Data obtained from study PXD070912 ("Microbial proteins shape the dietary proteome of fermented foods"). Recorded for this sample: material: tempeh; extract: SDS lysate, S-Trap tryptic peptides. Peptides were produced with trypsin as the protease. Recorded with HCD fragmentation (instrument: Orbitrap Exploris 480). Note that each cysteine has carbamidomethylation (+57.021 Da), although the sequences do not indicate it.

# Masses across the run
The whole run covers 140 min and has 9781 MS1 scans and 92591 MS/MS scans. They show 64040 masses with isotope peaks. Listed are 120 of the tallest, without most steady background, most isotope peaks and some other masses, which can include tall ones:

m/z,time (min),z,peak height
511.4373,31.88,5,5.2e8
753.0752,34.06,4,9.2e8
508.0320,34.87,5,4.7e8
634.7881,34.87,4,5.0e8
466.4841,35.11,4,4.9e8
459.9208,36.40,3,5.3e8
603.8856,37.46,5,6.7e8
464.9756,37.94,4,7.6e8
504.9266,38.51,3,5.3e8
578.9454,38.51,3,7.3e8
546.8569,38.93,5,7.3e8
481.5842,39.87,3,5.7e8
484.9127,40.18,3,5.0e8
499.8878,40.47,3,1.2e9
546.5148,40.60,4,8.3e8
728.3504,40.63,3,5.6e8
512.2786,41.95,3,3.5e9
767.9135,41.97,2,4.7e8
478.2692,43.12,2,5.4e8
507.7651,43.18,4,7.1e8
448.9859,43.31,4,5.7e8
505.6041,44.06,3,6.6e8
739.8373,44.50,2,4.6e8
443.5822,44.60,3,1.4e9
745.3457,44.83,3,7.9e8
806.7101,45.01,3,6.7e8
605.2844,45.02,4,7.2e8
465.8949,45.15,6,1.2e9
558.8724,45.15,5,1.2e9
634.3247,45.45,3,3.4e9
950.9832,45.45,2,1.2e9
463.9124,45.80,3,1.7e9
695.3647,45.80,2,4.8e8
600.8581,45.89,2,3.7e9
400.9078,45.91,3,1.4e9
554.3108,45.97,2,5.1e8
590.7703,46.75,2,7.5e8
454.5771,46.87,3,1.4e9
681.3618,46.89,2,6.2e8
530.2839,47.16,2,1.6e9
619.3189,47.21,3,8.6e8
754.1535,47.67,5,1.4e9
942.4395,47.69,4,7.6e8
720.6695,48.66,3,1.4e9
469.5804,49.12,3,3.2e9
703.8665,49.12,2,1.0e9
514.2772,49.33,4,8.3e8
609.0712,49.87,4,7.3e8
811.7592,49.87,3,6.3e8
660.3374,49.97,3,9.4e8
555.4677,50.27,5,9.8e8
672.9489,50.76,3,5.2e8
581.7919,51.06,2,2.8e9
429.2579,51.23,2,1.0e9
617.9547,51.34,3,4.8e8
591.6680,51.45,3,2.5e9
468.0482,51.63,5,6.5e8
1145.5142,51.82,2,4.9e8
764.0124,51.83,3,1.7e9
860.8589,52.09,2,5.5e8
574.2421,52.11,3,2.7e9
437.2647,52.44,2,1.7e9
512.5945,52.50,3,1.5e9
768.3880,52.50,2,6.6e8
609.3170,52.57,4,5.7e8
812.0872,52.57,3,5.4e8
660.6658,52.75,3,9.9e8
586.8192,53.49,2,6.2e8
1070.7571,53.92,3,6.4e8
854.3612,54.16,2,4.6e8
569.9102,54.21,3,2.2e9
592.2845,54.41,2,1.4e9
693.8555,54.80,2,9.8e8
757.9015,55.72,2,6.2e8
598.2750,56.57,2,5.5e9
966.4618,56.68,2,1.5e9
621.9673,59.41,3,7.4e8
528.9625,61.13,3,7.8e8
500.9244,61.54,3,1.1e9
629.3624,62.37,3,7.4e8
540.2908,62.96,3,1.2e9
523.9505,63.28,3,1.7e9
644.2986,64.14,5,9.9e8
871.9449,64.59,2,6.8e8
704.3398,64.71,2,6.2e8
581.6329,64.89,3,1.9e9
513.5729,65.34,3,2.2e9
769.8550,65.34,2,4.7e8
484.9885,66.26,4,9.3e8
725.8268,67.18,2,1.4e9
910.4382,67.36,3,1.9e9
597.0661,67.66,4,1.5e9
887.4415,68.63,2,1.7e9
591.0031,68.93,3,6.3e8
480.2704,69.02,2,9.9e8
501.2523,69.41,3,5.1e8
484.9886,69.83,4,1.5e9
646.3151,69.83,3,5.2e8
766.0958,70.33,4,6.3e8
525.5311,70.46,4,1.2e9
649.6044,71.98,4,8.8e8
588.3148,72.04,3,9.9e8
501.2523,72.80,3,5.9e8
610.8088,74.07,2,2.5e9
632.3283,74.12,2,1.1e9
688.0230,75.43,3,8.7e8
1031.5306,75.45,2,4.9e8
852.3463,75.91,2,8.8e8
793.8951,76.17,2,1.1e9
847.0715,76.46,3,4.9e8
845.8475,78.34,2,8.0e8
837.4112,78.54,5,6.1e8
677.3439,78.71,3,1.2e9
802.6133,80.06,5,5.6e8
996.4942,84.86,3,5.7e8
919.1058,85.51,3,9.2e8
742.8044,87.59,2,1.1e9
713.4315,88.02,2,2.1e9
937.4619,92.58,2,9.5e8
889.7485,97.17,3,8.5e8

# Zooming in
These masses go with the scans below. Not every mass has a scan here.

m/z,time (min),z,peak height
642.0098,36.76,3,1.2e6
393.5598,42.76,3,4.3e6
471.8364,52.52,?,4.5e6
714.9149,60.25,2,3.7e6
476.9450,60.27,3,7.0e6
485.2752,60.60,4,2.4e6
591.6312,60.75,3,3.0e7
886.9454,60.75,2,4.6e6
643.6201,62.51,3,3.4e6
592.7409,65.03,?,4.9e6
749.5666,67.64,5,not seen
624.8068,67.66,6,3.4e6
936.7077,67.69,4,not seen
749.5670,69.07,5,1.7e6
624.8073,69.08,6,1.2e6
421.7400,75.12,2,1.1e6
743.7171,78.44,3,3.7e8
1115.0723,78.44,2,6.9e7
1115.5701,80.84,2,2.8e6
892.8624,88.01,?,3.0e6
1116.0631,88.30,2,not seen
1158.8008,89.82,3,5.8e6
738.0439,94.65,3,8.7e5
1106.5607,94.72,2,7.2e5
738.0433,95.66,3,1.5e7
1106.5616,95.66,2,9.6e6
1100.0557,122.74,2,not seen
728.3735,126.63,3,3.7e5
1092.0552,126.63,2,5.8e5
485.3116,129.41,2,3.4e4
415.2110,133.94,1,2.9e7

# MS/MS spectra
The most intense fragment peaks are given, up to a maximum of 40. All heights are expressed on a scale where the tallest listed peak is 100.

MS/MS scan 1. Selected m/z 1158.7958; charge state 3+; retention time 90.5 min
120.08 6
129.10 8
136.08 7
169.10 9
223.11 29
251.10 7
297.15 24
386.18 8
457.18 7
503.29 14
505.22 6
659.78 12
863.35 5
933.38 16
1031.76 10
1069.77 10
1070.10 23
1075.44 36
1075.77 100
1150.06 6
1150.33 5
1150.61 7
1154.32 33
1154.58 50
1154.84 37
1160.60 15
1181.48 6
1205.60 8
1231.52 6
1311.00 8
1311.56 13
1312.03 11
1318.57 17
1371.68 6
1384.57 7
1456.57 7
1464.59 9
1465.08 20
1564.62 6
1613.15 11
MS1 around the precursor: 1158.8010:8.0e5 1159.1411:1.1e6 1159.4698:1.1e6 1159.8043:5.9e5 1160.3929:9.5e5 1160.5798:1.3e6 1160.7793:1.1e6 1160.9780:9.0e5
Best hit: SYPAQCFCVDITDFCYEPCKPSEDDKEN (confidence 90%)
Identified fragments:
223.11 → a2+
297.15 → internal-PAQ
1465.08 → y23++ isotope
1318.57 → y11+
933.38 → y8+
659.78 → y11++
1464.59 → y23++
1311.00 → y21++
386.18 → internal-PCK
1384.57 → y22++
457.18 → internal-PAQC
136.08 → Imm-Y
251.10 → b2+
1181.48 → y19++
505.22 → y4+
120.08 → Imm-F

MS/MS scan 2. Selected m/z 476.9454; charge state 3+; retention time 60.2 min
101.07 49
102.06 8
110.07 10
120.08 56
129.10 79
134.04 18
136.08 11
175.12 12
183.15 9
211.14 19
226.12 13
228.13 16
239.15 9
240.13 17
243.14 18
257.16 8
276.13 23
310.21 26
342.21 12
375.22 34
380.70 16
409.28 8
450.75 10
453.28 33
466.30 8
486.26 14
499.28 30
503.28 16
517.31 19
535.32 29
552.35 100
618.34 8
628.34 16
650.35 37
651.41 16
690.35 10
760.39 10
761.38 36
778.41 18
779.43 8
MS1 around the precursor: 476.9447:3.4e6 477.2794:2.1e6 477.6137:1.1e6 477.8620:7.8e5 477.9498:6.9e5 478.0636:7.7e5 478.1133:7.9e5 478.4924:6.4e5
Best hit: NKPLVVQFQKLD (confidence 99%)
Identified fragments:
552.35 → b5+
120.08 → Imm-F
101.07 → Imm-Q
650.35 → y5+
761.38 → y6-NH3+
375.22 → y3+
453.28 → b4+
535.32 → b5-NH3+
310.21 → internal-PLV
276.13 → internal-QF
517.31 → internal-FQKL
211.14 → internal-PL
134.04 → y1+
778.41 → y6+
243.14 → b2+
380.70 → y6-H2O++
503.28 → y4+
228.13 → internal-VQ
651.41 → b6+
486.26 → y4-NH3+
226.12 → b2-NH3+
760.39 → y6-H2O+
183.15 → internal-PL-CO
409.28 → internal-PLVV
257.16 → internal-QK

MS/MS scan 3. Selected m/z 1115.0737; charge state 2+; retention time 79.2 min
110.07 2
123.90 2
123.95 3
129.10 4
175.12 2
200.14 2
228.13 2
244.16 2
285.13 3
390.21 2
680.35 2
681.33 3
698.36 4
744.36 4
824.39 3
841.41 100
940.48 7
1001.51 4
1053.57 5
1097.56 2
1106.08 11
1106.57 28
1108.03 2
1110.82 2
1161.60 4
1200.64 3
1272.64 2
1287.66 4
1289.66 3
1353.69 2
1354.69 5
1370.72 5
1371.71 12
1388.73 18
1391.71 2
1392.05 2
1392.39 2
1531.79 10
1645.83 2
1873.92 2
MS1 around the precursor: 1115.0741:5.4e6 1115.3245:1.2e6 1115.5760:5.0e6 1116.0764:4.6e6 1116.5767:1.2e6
Best hit: QVKNNNPFSFLVPPQESQR (confidence 99%)
Identified fragments:
841.41 → y7+
1106.57 → precursor-NH3++
1388.73 → b12+
1371.71 → b12-NH3+
1531.79 → y13+
940.48 → y8+
1370.72 → b12-H2O+
1053.57 → y9+
1001.51 → y17++
1287.66 → y11+
698.36 → b6+
744.36 → y6+
681.33 → b6-NH3+
1200.64 → y10+
1289.66 → b11+
824.39 → y7-NH3+
1272.64 → b11-NH3+
390.21 → y3+
175.12 → y1+
1645.83 → y14+
1873.92 → y16+
228.13 → b2+
200.14 → a2+
680.35 → b6-H2O+

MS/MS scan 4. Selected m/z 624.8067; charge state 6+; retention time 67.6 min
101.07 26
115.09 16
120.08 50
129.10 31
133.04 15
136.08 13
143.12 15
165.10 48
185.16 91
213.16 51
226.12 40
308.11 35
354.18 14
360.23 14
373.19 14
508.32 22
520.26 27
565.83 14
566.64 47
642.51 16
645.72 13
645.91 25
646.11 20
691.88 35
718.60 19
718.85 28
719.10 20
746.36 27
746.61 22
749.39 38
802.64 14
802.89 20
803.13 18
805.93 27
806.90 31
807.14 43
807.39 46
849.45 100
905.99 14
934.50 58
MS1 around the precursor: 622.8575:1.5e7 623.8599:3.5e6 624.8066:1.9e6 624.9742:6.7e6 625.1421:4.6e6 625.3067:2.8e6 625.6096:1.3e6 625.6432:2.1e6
Best hit: LVFCPQQAEDDKCGDIGISIDHDDGTRRLVVSK (confidence 90%)
Identified fragments:
849.45 → y15++
185.16 → a2+
934.50 → y17++
213.16 → b2+
120.08 → Imm-F
566.64 → y15+++
226.12 → internal-PQ
749.39 → y13++
308.11 → internal-FC
691.88 → y12++
129.10 → y1-H2O+
805.93 → y14++
520.26 → b4+
101.07 → Imm-Q
508.32 → y9++
133.04 → Imm-C(cam)
354.18 → internal-PQQ
905.99 → y16++
565.83 → y10++
360.23 → b3+

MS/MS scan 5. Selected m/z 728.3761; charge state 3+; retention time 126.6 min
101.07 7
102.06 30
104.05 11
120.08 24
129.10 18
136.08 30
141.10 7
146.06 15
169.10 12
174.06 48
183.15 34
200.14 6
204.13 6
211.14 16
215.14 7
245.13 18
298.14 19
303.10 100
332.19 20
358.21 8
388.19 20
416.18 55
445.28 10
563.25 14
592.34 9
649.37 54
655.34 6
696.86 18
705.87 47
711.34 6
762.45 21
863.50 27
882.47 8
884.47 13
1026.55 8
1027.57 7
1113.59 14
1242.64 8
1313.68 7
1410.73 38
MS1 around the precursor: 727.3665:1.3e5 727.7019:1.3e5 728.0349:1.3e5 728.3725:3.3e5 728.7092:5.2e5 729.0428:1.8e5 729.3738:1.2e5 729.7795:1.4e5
Best hit: [Acetyl]-MEIFPIPAESYTLGFIGAGK (confidence 99%)
Identified fragments:
303.10 → b2+
416.18 → b3+
649.37 → y7+
174.06 → b1+
705.87 → y14++
1410.73 → y14+
183.15 → internal-PI-CO
102.06 → Imm-E
136.08 → Imm-Y
863.50 → y9+
120.08 → Imm-F
762.45 → y8+
332.19 → y4+
388.19 → a3+
298.14 → internal-PAE
696.86 → y14-H2O++
245.13 → internal-FP
129.10 → y1-H2O+
211.14 → internal-PI
146.06 → a1+
563.25 → b4+
1113.59 → y11+
884.47 → y17++
169.10 → internal-PA
104.05 → Imm-M
445.28 → y5+
592.34 → y6+
1242.64 → y12+
358.21 → internal-IFP
215.14 → internal-TL
141.10 → internal-PA-CO
1313.68 → y13+
204.13 → y2+

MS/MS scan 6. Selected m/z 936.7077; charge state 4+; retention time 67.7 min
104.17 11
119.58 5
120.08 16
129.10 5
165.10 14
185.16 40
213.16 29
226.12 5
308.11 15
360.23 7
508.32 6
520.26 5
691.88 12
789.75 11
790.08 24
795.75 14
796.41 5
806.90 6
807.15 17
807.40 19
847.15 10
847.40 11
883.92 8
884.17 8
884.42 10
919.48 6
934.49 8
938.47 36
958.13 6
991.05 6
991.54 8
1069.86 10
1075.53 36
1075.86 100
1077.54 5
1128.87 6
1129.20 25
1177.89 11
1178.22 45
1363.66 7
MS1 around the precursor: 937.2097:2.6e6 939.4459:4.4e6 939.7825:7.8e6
The same neutral mass as scan 4, in a different charge state and at about the same time. Recurring here: that scan's b2+, b3+, b4+, y9++, y12++ and y17++.
Best hit: LVFCPQQAEDDKCGDIGISIDHDDGTRRLVVSK (confidence 60%)
Identified fragments:
1075.86 → y29+++ isotope
185.16 → a2+
1075.53 → y29+++
213.16 → b2+
120.08 → Imm-F
691.88 → y12++
1177.89 → y31+++
991.54 → y18++ isotope
934.49 → y17++
360.23 → b3+
991.05 → y18++
1128.87 → y30+++
508.32 → y9++
129.10 → y1-H2O+
520.26 → b4+

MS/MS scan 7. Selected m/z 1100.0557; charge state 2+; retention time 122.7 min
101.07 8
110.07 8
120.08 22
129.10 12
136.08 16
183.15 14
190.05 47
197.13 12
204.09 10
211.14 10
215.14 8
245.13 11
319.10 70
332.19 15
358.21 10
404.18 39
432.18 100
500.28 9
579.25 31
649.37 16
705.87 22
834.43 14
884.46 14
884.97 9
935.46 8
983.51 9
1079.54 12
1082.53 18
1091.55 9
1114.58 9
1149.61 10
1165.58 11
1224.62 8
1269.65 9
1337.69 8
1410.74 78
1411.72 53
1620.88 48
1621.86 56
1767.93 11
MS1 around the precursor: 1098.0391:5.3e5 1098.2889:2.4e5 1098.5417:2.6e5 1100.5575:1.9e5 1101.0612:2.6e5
Against scan 5, the neutral mass is about 15.99 Da heavier. Shared peaks include scan 5's y4+, y7+, y14+, y14++ and y17++. Shifted by that mass: that scan's b1+ to 190.05, b2+ to 319.10, b3+ to 432.18, b4+ to 579.25.
Best hit: [Acetyl]-M[Oxidation]EIFPIPAESYTLGFIGAGK (confidence 90%)
Identified fragments:
432.18 → b3+
1410.74 → y14+
319.10 → b2+
1620.88 → y16+
190.05 → b1+
404.18 → a3+
579.25 → b4+
705.87 → y14++
120.08 → Imm-F
136.08 → Imm-Y
649.37 → y7+
332.19 → y4+
183.15 → internal-PI-CO
884.46 → y17++
197.13 → internal-TL-H2O
129.10 → y1-H2O+
245.13 → internal-FP
1767.93 → y17+
211.14 → internal-PI
358.21 → internal-IFP
1091.55 → precursor-NH3++
1224.62 → y12-H2O+
215.14 → internal-TL

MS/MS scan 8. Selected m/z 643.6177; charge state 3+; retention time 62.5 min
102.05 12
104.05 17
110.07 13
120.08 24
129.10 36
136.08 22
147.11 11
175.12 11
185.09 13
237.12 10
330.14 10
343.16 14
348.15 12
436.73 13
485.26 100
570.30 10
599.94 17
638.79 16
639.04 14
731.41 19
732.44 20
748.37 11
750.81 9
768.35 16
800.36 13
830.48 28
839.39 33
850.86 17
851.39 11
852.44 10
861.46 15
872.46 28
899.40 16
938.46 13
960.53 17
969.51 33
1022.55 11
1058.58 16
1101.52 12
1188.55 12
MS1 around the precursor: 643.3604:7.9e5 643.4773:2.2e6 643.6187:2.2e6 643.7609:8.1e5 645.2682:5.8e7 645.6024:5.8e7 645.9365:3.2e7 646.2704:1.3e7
Best hit: MPTVDDGHGWCAEALNR (confidence 90%)
Identified fragments:
104.05 → Imm-M
599.94 → y16+++
899.40 → y16++
110.07 → Imm-H
800.36 → y14++
102.05 → Imm-E
175.12 → y1+
330.14 → b3+
750.81 → y13++

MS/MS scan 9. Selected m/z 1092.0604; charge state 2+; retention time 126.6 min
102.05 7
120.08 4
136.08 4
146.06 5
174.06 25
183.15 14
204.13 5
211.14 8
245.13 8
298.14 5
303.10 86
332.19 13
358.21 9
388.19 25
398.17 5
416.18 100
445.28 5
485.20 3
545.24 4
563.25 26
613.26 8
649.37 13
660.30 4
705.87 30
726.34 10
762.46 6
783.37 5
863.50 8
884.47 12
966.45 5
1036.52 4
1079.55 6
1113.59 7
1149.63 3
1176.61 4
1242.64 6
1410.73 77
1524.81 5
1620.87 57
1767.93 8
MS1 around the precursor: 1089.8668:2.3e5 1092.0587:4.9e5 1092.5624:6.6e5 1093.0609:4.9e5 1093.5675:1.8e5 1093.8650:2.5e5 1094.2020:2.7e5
The same neutral mass as scan 5, at another charge and at about the same time. Shared peaks include scan 5's y5+, y8+, y9+, y11+, y12+, y14+, y14++ and y17++.
Best hit: [Acetyl]-MEIFPIPAESYTLGFIGAGK (confidence 99%)
Identified fragments:
416.18 → b3+
303.10 → b2+
1410.73 → y14+
1620.87 → y16+
705.87 → y14++
563.25 → b4+
174.06 → b1+
388.19 → a3+
183.15 → internal-PI-CO
332.19 → y4+
884.47 → y17++
358.21 → internal-IFP
211.14 → internal-PI
1767.93 → y17+
245.13 → internal-FP
863.50 → y9+
102.05 → Imm-E
1113.59 → y11+
762.46 → y8+
1242.64 → y12+
298.14 → internal-PAE
204.13 → y2+
445.28 → y5+
398.17 → b3-H2O+
146.06 → a1+
660.30 → b5+
136.08 → Imm-Y
120.08 → Imm-F
545.24 → b4-H2O+

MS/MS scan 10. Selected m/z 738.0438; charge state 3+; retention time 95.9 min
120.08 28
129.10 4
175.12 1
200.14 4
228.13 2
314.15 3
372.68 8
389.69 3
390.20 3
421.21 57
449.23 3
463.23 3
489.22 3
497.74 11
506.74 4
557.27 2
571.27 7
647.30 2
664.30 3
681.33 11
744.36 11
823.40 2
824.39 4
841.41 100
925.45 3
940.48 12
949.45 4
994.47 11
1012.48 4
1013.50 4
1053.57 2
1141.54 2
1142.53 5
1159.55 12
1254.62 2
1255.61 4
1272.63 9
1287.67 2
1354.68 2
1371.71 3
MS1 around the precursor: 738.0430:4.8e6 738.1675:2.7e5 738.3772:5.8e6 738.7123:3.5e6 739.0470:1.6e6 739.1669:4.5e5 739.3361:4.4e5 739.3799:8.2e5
Compared with scan 3, the neutral mass is about 17.02 Da lighter. Recurring here: scan 3's y1+, y6+, y7+, y8+, y9+ and y11+. Shifted by that mass: scan 3's b6+ to 681.33, b11+ to 1272.63, b12+ to 1371.71.
Best hit: [Gln->pyro-Glu]-QVKNNNPFSFLVPPQESQR (confidence 99%)
Identified fragments:
841.41 → y7+
421.21 → y7++
120.08 → Imm-F
940.48 → y8+
1159.55 → b10+
497.74 → b9-H2O++
744.36 → y6+
994.47 → b9-H2O+
681.33 → b6+
1272.63 → b11+
372.68 → y6++
571.27 → b10-H2O++
1142.53 → b10-NH3+
1255.61 → b11-NH3+
1012.48 → b9+
506.74 → b9++
824.39 → y7-NH3+
389.69 → b7++
463.23 → b8++
925.45 → b8+
1371.71 → b12+
664.30 → b6-NH3+
1141.54 → b10-H2O+
1053.57 → y9+
647.30 → y5+
1354.68 → b12-NH3+
823.40 → y7-H2O+
1287.67 → y11+
1254.62 → b11-H2O+
175.12 → y1+

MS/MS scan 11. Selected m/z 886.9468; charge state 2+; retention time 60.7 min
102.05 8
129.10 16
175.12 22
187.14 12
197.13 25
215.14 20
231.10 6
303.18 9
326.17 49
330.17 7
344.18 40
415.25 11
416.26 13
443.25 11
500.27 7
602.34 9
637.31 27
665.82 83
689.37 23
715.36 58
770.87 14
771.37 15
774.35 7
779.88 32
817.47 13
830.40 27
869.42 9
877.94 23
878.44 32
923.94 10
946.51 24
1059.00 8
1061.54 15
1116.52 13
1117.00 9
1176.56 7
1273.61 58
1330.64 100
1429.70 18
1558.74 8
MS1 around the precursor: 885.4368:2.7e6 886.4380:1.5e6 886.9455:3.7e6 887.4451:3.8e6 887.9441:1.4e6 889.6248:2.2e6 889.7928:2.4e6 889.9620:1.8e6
Best hit: LTEVGPDDEKSWLQR (confidence 99%)
Identified fragments:
1330.64 → y11+
665.82 → y11++
715.36 → y12++
1273.61 → y10+
326.17 → b3-H2O+
344.18 → b3+
779.88 → y13++
878.44 → precursor-NH3++
637.31 → y10++
830.40 → y14++
197.13 → b2-H2O+
946.51 → y7+
877.94 → precursor-H2O++
689.37 → y5+
175.12 → y1+
215.14 → b2+
1429.70 → y12+
1061.54 → y8+
771.37 → y13-NH3++
770.87 → y13-H2O++
416.26 → y3+
817.47 → y6+
187.14 → a2+
443.25 → b4+
415.25 → a4+
303.18 → y2+
602.34 → y4+
102.05 → Imm-E
1558.74 → y13+
330.17 → internal-TEV
500.27 → b5+
1176.56 → y9+
231.10 → internal-TE

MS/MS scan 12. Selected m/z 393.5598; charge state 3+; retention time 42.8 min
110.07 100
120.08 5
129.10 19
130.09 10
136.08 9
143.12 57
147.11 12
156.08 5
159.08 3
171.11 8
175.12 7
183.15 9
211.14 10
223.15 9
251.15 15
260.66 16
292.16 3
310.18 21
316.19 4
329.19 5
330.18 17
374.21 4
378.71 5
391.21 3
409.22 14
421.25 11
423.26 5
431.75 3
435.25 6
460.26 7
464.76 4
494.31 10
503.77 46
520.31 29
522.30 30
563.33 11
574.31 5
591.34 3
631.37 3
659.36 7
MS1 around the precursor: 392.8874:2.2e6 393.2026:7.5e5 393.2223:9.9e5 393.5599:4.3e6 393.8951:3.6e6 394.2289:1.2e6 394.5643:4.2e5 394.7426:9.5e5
Best hit: HLSALHPIYK (confidence 99%)
Identified fragments:
110.07 → Imm-H
522.30 → b5+
520.31 → y4+
310.18 → y2+
129.10 → y1-H2O+
330.18 → b6++
260.66 → y4++
251.15 → b2+
409.22 → b4+
147.11 → y1+
130.09 → y1-NH3+
211.14 → internal-PI
494.31 → a5+
183.15 → internal-PI-CO
223.15 → a2+
136.08 → Imm-Y
659.36 → b6+
435.25 → b8++
329.19 → y5++
378.71 → b7++
423.26 → y3+
374.21 → internal-PIY
464.76 → y8++
159.08 → internal-SA
631.37 → a6+
391.21 → b4-H2O+
292.16 → y2-H2O+

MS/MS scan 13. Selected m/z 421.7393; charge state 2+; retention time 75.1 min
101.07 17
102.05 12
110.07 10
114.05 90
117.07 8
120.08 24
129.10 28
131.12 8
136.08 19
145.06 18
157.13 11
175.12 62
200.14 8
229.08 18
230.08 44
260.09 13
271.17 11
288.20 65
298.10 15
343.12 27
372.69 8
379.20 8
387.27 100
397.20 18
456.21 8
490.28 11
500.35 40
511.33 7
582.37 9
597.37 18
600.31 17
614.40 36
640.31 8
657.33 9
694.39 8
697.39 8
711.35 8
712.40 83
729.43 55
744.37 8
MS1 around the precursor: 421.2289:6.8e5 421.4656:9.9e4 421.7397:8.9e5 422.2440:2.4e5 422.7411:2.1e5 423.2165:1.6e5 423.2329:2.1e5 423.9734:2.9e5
Best hit: [Acetyl]-ADNLVLR (confidence 99%)
Identified fragments:
387.27 → y3+
114.05 → b1+
712.40 → y6-NH3+
288.20 → y2+
175.12 → y1+
729.43 → y6+
230.08 → internal-DN
500.35 → y4+
614.40 → y5+
343.12 → b3+
229.08 → b2+
597.37 → y5-NH3+
271.17 → y2-NH3+
456.21 → b4+

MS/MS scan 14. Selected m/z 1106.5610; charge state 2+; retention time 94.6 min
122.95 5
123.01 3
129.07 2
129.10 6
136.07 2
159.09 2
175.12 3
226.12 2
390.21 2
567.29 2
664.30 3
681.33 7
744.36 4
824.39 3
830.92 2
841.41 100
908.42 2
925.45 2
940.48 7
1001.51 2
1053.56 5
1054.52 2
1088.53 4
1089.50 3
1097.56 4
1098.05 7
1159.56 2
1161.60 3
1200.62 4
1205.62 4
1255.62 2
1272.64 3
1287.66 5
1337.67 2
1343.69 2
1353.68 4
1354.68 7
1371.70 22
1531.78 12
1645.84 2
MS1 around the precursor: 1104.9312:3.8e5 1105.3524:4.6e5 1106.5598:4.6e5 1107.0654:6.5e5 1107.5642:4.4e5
Same neutral mass as scan 10, at another charge. Recurring here: scan 10's b11+, b12+, y1+, y6+, y7+, y8+, y9+ and y11+.
Best hit: [Gln->pyro-Glu]-QVKNNNPFSFLVPPQESQR (confidence 99%)
Identified fragments:
841.41 → y7+
1371.70 → b12+
1531.78 → y13+
681.33 → b6+
1354.68 → b12-NH3+
940.48 → y8+
1098.05 → precursor-NH3++
1053.56 → y9+
1287.66 → y11+
1353.68 → b12-H2O+
1097.56 → precursor-H2O++
1200.62 → y10+
744.36 → y6+
1272.64 → b11+
664.30 → b6-NH3+
824.39 → y7-NH3+
175.12 → y1+
1255.62 → b11-NH3+
567.29 → b5+
1645.84 → y14+
390.21 → y3+
925.45 → b8+
226.12 → internal-PQ
1159.56 → b10+
908.42 → b8-NH3+
1001.51 → y17++

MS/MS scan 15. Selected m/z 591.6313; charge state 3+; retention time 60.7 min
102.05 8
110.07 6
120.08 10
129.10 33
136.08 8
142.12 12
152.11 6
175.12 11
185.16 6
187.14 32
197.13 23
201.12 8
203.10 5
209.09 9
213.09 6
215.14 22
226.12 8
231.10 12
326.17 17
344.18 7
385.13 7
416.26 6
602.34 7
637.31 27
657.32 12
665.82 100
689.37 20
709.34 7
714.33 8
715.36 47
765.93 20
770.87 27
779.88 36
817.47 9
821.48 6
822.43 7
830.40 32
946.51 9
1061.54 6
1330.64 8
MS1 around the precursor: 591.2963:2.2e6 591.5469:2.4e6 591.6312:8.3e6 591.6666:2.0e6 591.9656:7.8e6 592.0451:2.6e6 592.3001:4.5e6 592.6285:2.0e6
The same neutral mass as scan 11, in a different charge state and at about the same time. The peaks in common include that scan's y7+, y8+, y10++, y11+, y11++, y12++, y13++ and y14++.
Best hit: LTEVGPDDEKSWLQR (confidence 99%)
Identified fragments:
665.82 → y11++
715.36 → y12++
779.88 → y13++
830.40 → y14++
187.14 → a2+
637.31 → y10++
770.87 → y13-H2O++
197.13 → b2-H2O+
215.14 → b2+
689.37 → y5+
326.17 → b3-H2O+
231.10 → internal-TE
175.12 → y1+
946.51 → y7+
817.47 → y6+
1330.64 → y11+
102.05 → Imm-E
385.13 → internal-GPDD
344.18 → b3+
602.34 → y4+
416.26 → y3+
1061.54 → y8+
213.09 → internal-PD
203.10 → internal-TE-CO

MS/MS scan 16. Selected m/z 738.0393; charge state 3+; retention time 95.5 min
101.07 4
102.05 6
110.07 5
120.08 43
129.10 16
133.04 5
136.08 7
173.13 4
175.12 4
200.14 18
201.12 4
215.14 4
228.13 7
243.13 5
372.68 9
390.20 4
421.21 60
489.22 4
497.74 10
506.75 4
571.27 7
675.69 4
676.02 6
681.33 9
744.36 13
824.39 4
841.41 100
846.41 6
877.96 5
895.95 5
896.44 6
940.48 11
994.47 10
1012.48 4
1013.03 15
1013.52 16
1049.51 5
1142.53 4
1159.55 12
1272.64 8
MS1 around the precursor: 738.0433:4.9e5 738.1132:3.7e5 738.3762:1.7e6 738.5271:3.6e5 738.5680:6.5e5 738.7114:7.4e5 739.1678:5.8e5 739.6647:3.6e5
The same neutral mass as scan 14, in a different charge state. Recurring here: scan 14's b6+, b10+, b11+, y1+, y6+, y7+ and y8+.
Best hit: [Gln->pyro-Glu]-QVKNNNPFSFLVPPQESQR (confidence 90%)
Identified fragments:
841.41 → y7+
421.21 → y7++
120.08 → Imm-F
744.36 → y6+
1159.55 → b10+
940.48 → y8+
994.47 → b9-H2O+
497.74 → b9-H2O++
372.68 → y6++
681.33 → b6+
1272.64 → b11+
571.27 → b10-H2O++
102.05 → Imm-E
824.39 → y7-NH3+
101.07 → Imm-Q
1142.53 → b10-NH3+
1012.48 → b9+
506.75 → b9++
175.12 → y1+

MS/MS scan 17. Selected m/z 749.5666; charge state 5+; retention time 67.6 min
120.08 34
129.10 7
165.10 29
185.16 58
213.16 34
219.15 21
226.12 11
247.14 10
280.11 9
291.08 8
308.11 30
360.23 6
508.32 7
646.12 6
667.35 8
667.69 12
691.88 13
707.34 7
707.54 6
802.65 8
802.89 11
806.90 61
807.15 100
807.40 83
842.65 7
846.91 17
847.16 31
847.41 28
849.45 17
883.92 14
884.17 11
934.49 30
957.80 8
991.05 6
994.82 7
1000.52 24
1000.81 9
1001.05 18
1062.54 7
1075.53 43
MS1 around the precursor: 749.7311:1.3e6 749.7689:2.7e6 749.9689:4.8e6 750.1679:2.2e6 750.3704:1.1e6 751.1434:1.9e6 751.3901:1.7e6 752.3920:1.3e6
The same neutral mass as scan 4, in a different charge state and at about the same time. Recurring here: scan 4's b2+, b3+, y9++, y12++ and y15++.
Best hit: LVFCPQQAEDDKCGDIGISIDHDDGTRRLVVSK (confidence 90%)
Identified fragments:
185.16 → a2+
1075.53 → y29+++
120.08 → Imm-F
213.16 → b2+
849.45 → y15++
691.88 → y12++
957.80 → y26+++
129.10 → y1-H2O+
508.32 → y9++
360.23 → b3+
991.05 → y18++

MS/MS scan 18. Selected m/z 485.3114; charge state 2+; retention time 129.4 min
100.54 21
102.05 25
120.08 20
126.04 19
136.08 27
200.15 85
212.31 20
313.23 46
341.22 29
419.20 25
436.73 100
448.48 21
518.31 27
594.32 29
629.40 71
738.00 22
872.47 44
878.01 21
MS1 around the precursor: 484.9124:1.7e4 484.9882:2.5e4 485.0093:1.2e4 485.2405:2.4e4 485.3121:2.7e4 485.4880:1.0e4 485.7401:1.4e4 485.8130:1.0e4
Best hit: no confident match

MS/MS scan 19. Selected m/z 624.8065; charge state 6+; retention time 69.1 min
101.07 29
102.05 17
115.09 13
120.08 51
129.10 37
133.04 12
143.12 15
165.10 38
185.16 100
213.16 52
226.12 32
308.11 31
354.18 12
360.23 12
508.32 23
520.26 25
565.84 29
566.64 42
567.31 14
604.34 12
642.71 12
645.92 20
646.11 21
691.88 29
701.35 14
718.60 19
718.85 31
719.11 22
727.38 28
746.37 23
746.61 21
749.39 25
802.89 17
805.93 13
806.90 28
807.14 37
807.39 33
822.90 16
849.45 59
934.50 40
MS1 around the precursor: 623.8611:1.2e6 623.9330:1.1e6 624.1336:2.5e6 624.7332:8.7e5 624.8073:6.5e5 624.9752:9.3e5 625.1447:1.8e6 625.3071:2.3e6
The same precursor as scan 4. The peaks in common include that scan's y9++, y10++, y12++, y13++, y14++, y15++, y15+++ and y17++.
Best hit: LVFCPQQAEDDKCGDIGISIDHDDGTRRLVVSK (confidence 90%)
Identified fragments:
185.16 → a2+
849.45 → y15++
213.16 → b2+
120.08 → Imm-F
566.64 → y15+++
934.50 → y17++
129.10 → y1-H2O+
226.12 → internal-PQ
308.11 → internal-FC
101.07 → Imm-Q
691.88 → y12++
565.84 → y10++
749.39 → y13++
520.26 → b4+
508.32 → y9++
102.05 → Imm-E
805.93 → y14++
354.18 → internal-PQQ
133.04 → Imm-C(cam)
360.23 → b3+

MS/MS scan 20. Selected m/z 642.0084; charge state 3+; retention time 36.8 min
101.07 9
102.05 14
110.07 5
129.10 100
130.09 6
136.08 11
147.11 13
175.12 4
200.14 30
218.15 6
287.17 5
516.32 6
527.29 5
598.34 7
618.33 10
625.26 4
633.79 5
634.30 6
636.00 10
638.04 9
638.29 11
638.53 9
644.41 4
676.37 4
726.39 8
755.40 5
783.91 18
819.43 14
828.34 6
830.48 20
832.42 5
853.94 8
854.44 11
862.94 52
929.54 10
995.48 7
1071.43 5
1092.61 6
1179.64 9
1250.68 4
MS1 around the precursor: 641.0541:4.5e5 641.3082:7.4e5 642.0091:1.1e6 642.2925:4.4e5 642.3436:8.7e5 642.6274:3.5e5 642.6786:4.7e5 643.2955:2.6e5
Best hit: AKSAGGTTASYVGEKAVQAK (confidence 99%)
Identified fragments:
129.10 → y1-H2O+
862.94 → y18++
200.14 → b2+
830.48 → y8+
783.91 → y16++
819.43 → y17++
102.05 → Imm-E
147.11 → y1+
854.44 → y18-NH3++
136.08 → Imm-Y
929.54 → y9+
636.00 → precursor-H2O+++
618.33 → y19+++
101.07 → Imm-Q
1179.64 → y11+
853.94 → b18++
995.48 → b11+
218.15 → y2+
516.32 → y5+
1092.61 → y10+
130.09 → y1-NH3+
832.42 → b10+
755.40 → y15++
287.17 → b3+
676.37 → y13++
1250.68 → y12+
644.41 → y6+

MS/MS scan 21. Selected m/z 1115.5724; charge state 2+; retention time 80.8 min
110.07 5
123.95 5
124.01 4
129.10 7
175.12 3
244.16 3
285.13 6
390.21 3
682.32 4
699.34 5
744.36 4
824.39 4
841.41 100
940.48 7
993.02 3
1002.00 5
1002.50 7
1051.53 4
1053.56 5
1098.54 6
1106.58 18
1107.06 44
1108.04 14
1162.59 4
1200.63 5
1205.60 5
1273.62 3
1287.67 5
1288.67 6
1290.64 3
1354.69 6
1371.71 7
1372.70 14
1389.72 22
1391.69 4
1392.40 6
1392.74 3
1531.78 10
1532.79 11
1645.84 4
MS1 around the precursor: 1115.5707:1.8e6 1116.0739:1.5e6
Against scan 3, this peptide measures about 1.00 Da heavier. The peaks in common include scan 3's y6+, y7+, y8+, y9+, y10+, y11+, y13+ and y14+. Shifted by that mass, divided by the ion's charge: scan 3's b6+ to 699.34, b11+ to 1290.64, b12+ to 1389.72, y17++ to 1002.00.
Best hit: QVKN[Deamidated]NNPFSFLVPPQESQR (confidence 55%); else QVKNN[Deamidated]NPFSFLVPPQESQR (confidence 35%); else QVKNNN[Deamidated]PFSFLVPPQESQR (confidence 5%)
Identified fragments (top candidate):
841.41 → y7+
1107.06 → precursor-NH3++
1389.72 → b12+
1372.70 → b12-NH3+
1532.79 → y13+ isotope
1531.78 → y13+
1002.50 → y17++ isotope
940.48 → y8+
1371.71 → b12-H2O+
1288.67 → y11+ isotope
1002.00 → y17++
1053.56 → y9+
1200.63 → y10+
699.34 → b6+
1287.67 → y11+
682.32 → b6-NH3+
744.36 → y6+
1645.84 → y14+
824.39 → y7-NH3+
1051.53 → y18++
175.12 → y1+
1290.64 → b11+
390.21 → y3+
1273.62 → b11-NH3+

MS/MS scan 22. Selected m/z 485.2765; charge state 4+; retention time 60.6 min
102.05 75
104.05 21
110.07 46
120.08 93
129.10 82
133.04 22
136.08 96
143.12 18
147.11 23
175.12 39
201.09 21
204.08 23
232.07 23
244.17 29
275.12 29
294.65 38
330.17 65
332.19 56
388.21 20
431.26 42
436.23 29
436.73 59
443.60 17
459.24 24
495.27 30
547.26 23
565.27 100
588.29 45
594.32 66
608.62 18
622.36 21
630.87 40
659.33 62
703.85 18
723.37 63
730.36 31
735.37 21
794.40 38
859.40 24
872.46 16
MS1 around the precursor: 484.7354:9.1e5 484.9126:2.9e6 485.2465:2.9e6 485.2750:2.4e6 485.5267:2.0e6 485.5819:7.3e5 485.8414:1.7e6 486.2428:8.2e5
Best hit: KFTEKSKLLQGIENFR (confidence 90%)
Identified fragments:
565.27 → y4+
120.08 → Imm-F
102.05 → Imm-E
630.87 → b11++
175.12 → y1+
436.23 → y3+
547.26 → y4-H2O+
735.37 → y6+
Probable co-eluting peptide: HHLAEAAEYVGQK, charge 3, m/z 484.91; its peaks: y1+ 147.11, b2+ 275.12, y3+ 332.19, b3+ 388.21, y4+ 431.26, b4+ 459.24, b5+ 588.29, y5+ 594.32, b6+ 659.33, y6+ 723.37, b7+ 730.36, y7+ 794.40, b8+ 859.40

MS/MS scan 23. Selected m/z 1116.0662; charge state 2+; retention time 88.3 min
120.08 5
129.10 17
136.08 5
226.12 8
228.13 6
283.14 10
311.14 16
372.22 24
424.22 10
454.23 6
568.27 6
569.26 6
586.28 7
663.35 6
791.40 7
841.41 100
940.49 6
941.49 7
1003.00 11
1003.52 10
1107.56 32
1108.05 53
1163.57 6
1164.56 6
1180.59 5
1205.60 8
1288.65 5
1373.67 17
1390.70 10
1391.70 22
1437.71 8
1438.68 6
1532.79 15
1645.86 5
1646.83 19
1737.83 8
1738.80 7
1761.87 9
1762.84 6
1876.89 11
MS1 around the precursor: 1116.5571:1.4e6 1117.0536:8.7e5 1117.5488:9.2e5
Relative to scan 3, this peptide measures about 1.99 Da heavier. The peaks in common include that scan's b2+, y7+ and y8+. Moved by the same mass: scan 3's b12+ to 1390.70.
Best hit: QVKN[Deamidated]N[Deamidated]NPFSFLVPPQESQR (confidence 50%)
Identified fragments:
841.41 → y7+
1373.67 → b12-NH3+
1390.70 → b12+
941.49 → y8+ isotope
586.28 → b5+
228.13 → b2+
569.26 → b5-NH3+
454.23 → b4-NH3+
568.27 → b5-H2O+
940.49 → y8+
120.08 → Imm-F

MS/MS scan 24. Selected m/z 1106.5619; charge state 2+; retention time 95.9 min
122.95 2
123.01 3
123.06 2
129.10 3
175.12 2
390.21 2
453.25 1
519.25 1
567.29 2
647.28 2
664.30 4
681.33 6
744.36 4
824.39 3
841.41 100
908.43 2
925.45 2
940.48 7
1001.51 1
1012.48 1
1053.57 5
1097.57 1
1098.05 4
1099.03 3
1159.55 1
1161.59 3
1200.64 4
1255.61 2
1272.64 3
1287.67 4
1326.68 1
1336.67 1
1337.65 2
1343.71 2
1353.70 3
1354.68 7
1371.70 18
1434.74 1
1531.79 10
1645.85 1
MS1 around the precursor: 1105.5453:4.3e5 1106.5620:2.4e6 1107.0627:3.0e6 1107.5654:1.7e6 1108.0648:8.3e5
The same neutral mass as scan 10, at another charge and at about the same time. Recurring here: that scan's b11+, b12+, y1+, y6+, y7+, y8+, y9+ and y11+.
Best hit: [Gln->pyro-Glu]-QVKNNNPFSFLVPPQESQR (confidence 99%)
Identified fragments:
841.41 → y7+
1371.70 → b12+
1531.79 → y13+
940.48 → y8+
1354.68 → b12-NH3+
681.33 → b6+
1053.57 → y9+
664.30 → b6-NH3+
1098.05 → precursor-NH3++
1200.64 → y10+
744.36 → y6+
1287.67 → y11+
1272.64 → b11+
824.39 → y7-NH3+
1343.71 → a12+
1255.61 → b11-NH3+
390.21 → y3+
567.29 → b5+
925.45 → b8+
175.12 → y1+
908.43 → b8-NH3+
1434.74 → y12+
1159.55 → b10+
1012.48 → b9+
453.25 → b4+
1001.51 → y17++
519.25 → y4+

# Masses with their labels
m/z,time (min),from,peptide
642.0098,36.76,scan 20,AKSAGGTTASYVGEKAVQAK
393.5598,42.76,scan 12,HLSALHPIYK
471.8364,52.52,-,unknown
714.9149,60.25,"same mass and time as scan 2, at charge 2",NKPLVVQFQKLD
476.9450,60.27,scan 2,NKPLVVQFQKLD
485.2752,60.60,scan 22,KFTEKSKLLQGIENFR
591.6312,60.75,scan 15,LTEVGPDDEKSWLQR
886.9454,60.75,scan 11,LTEVGPDDEKSWLQR
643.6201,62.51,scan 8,MPTVDDGHGWCAEALNR
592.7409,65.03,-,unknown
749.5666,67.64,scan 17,LVFCPQQAEDDKCGDIGISIDHDDGTRRLVVSK
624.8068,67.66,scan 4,LVFCPQQAEDDKCGDIGISIDHDDGTRRLVVSK
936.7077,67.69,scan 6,LVFCPQQAEDDKCGDIGISIDHDDGTRRLVVSK (uncertain)
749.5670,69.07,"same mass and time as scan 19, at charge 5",LVFCPQQAEDDKCGDIGISIDHDDGTRRLVVSK
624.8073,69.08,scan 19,LVFCPQQAEDDKCGDIGISIDHDDGTRRLVVSK
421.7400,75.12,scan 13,[Acetyl]-ADNLVLR
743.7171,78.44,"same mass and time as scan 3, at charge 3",QVKNNNPFSFLVPPQESQR
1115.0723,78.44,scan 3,QVKNNNPFSFLVPPQESQR
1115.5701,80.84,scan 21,QVKN[Deamidated]NNPFSFLVPPQESQR (site uncertain)
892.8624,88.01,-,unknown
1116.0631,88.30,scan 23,QVKN[Deamidated]N[Deamidated]NPFSFLVPPQESQR (uncertain)
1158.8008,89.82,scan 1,SYPAQCFCVDITDFCYEPCKPSEDDKEN
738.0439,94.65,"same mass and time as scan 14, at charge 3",[Gln->pyro-Glu]-QVKNNNPFSFLVPPQESQR
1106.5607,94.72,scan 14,[Gln->pyro-Glu]-QVKNNNPFSFLVPPQESQR
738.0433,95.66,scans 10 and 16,[Gln->pyro-Glu]-QVKNNNPFSFLVPPQESQR
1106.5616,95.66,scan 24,[Gln->pyro-Glu]-QVKNNNPFSFLVPPQESQR
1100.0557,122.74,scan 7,[Acetyl]-M[Oxidation]EIFPIPAESYTLGFIGAGK
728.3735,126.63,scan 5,[Acetyl]-MEIFPIPAESYTLGFIGAGK
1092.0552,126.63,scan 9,[Acetyl]-MEIFPIPAESYTLGFIGAGK
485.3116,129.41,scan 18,unknown
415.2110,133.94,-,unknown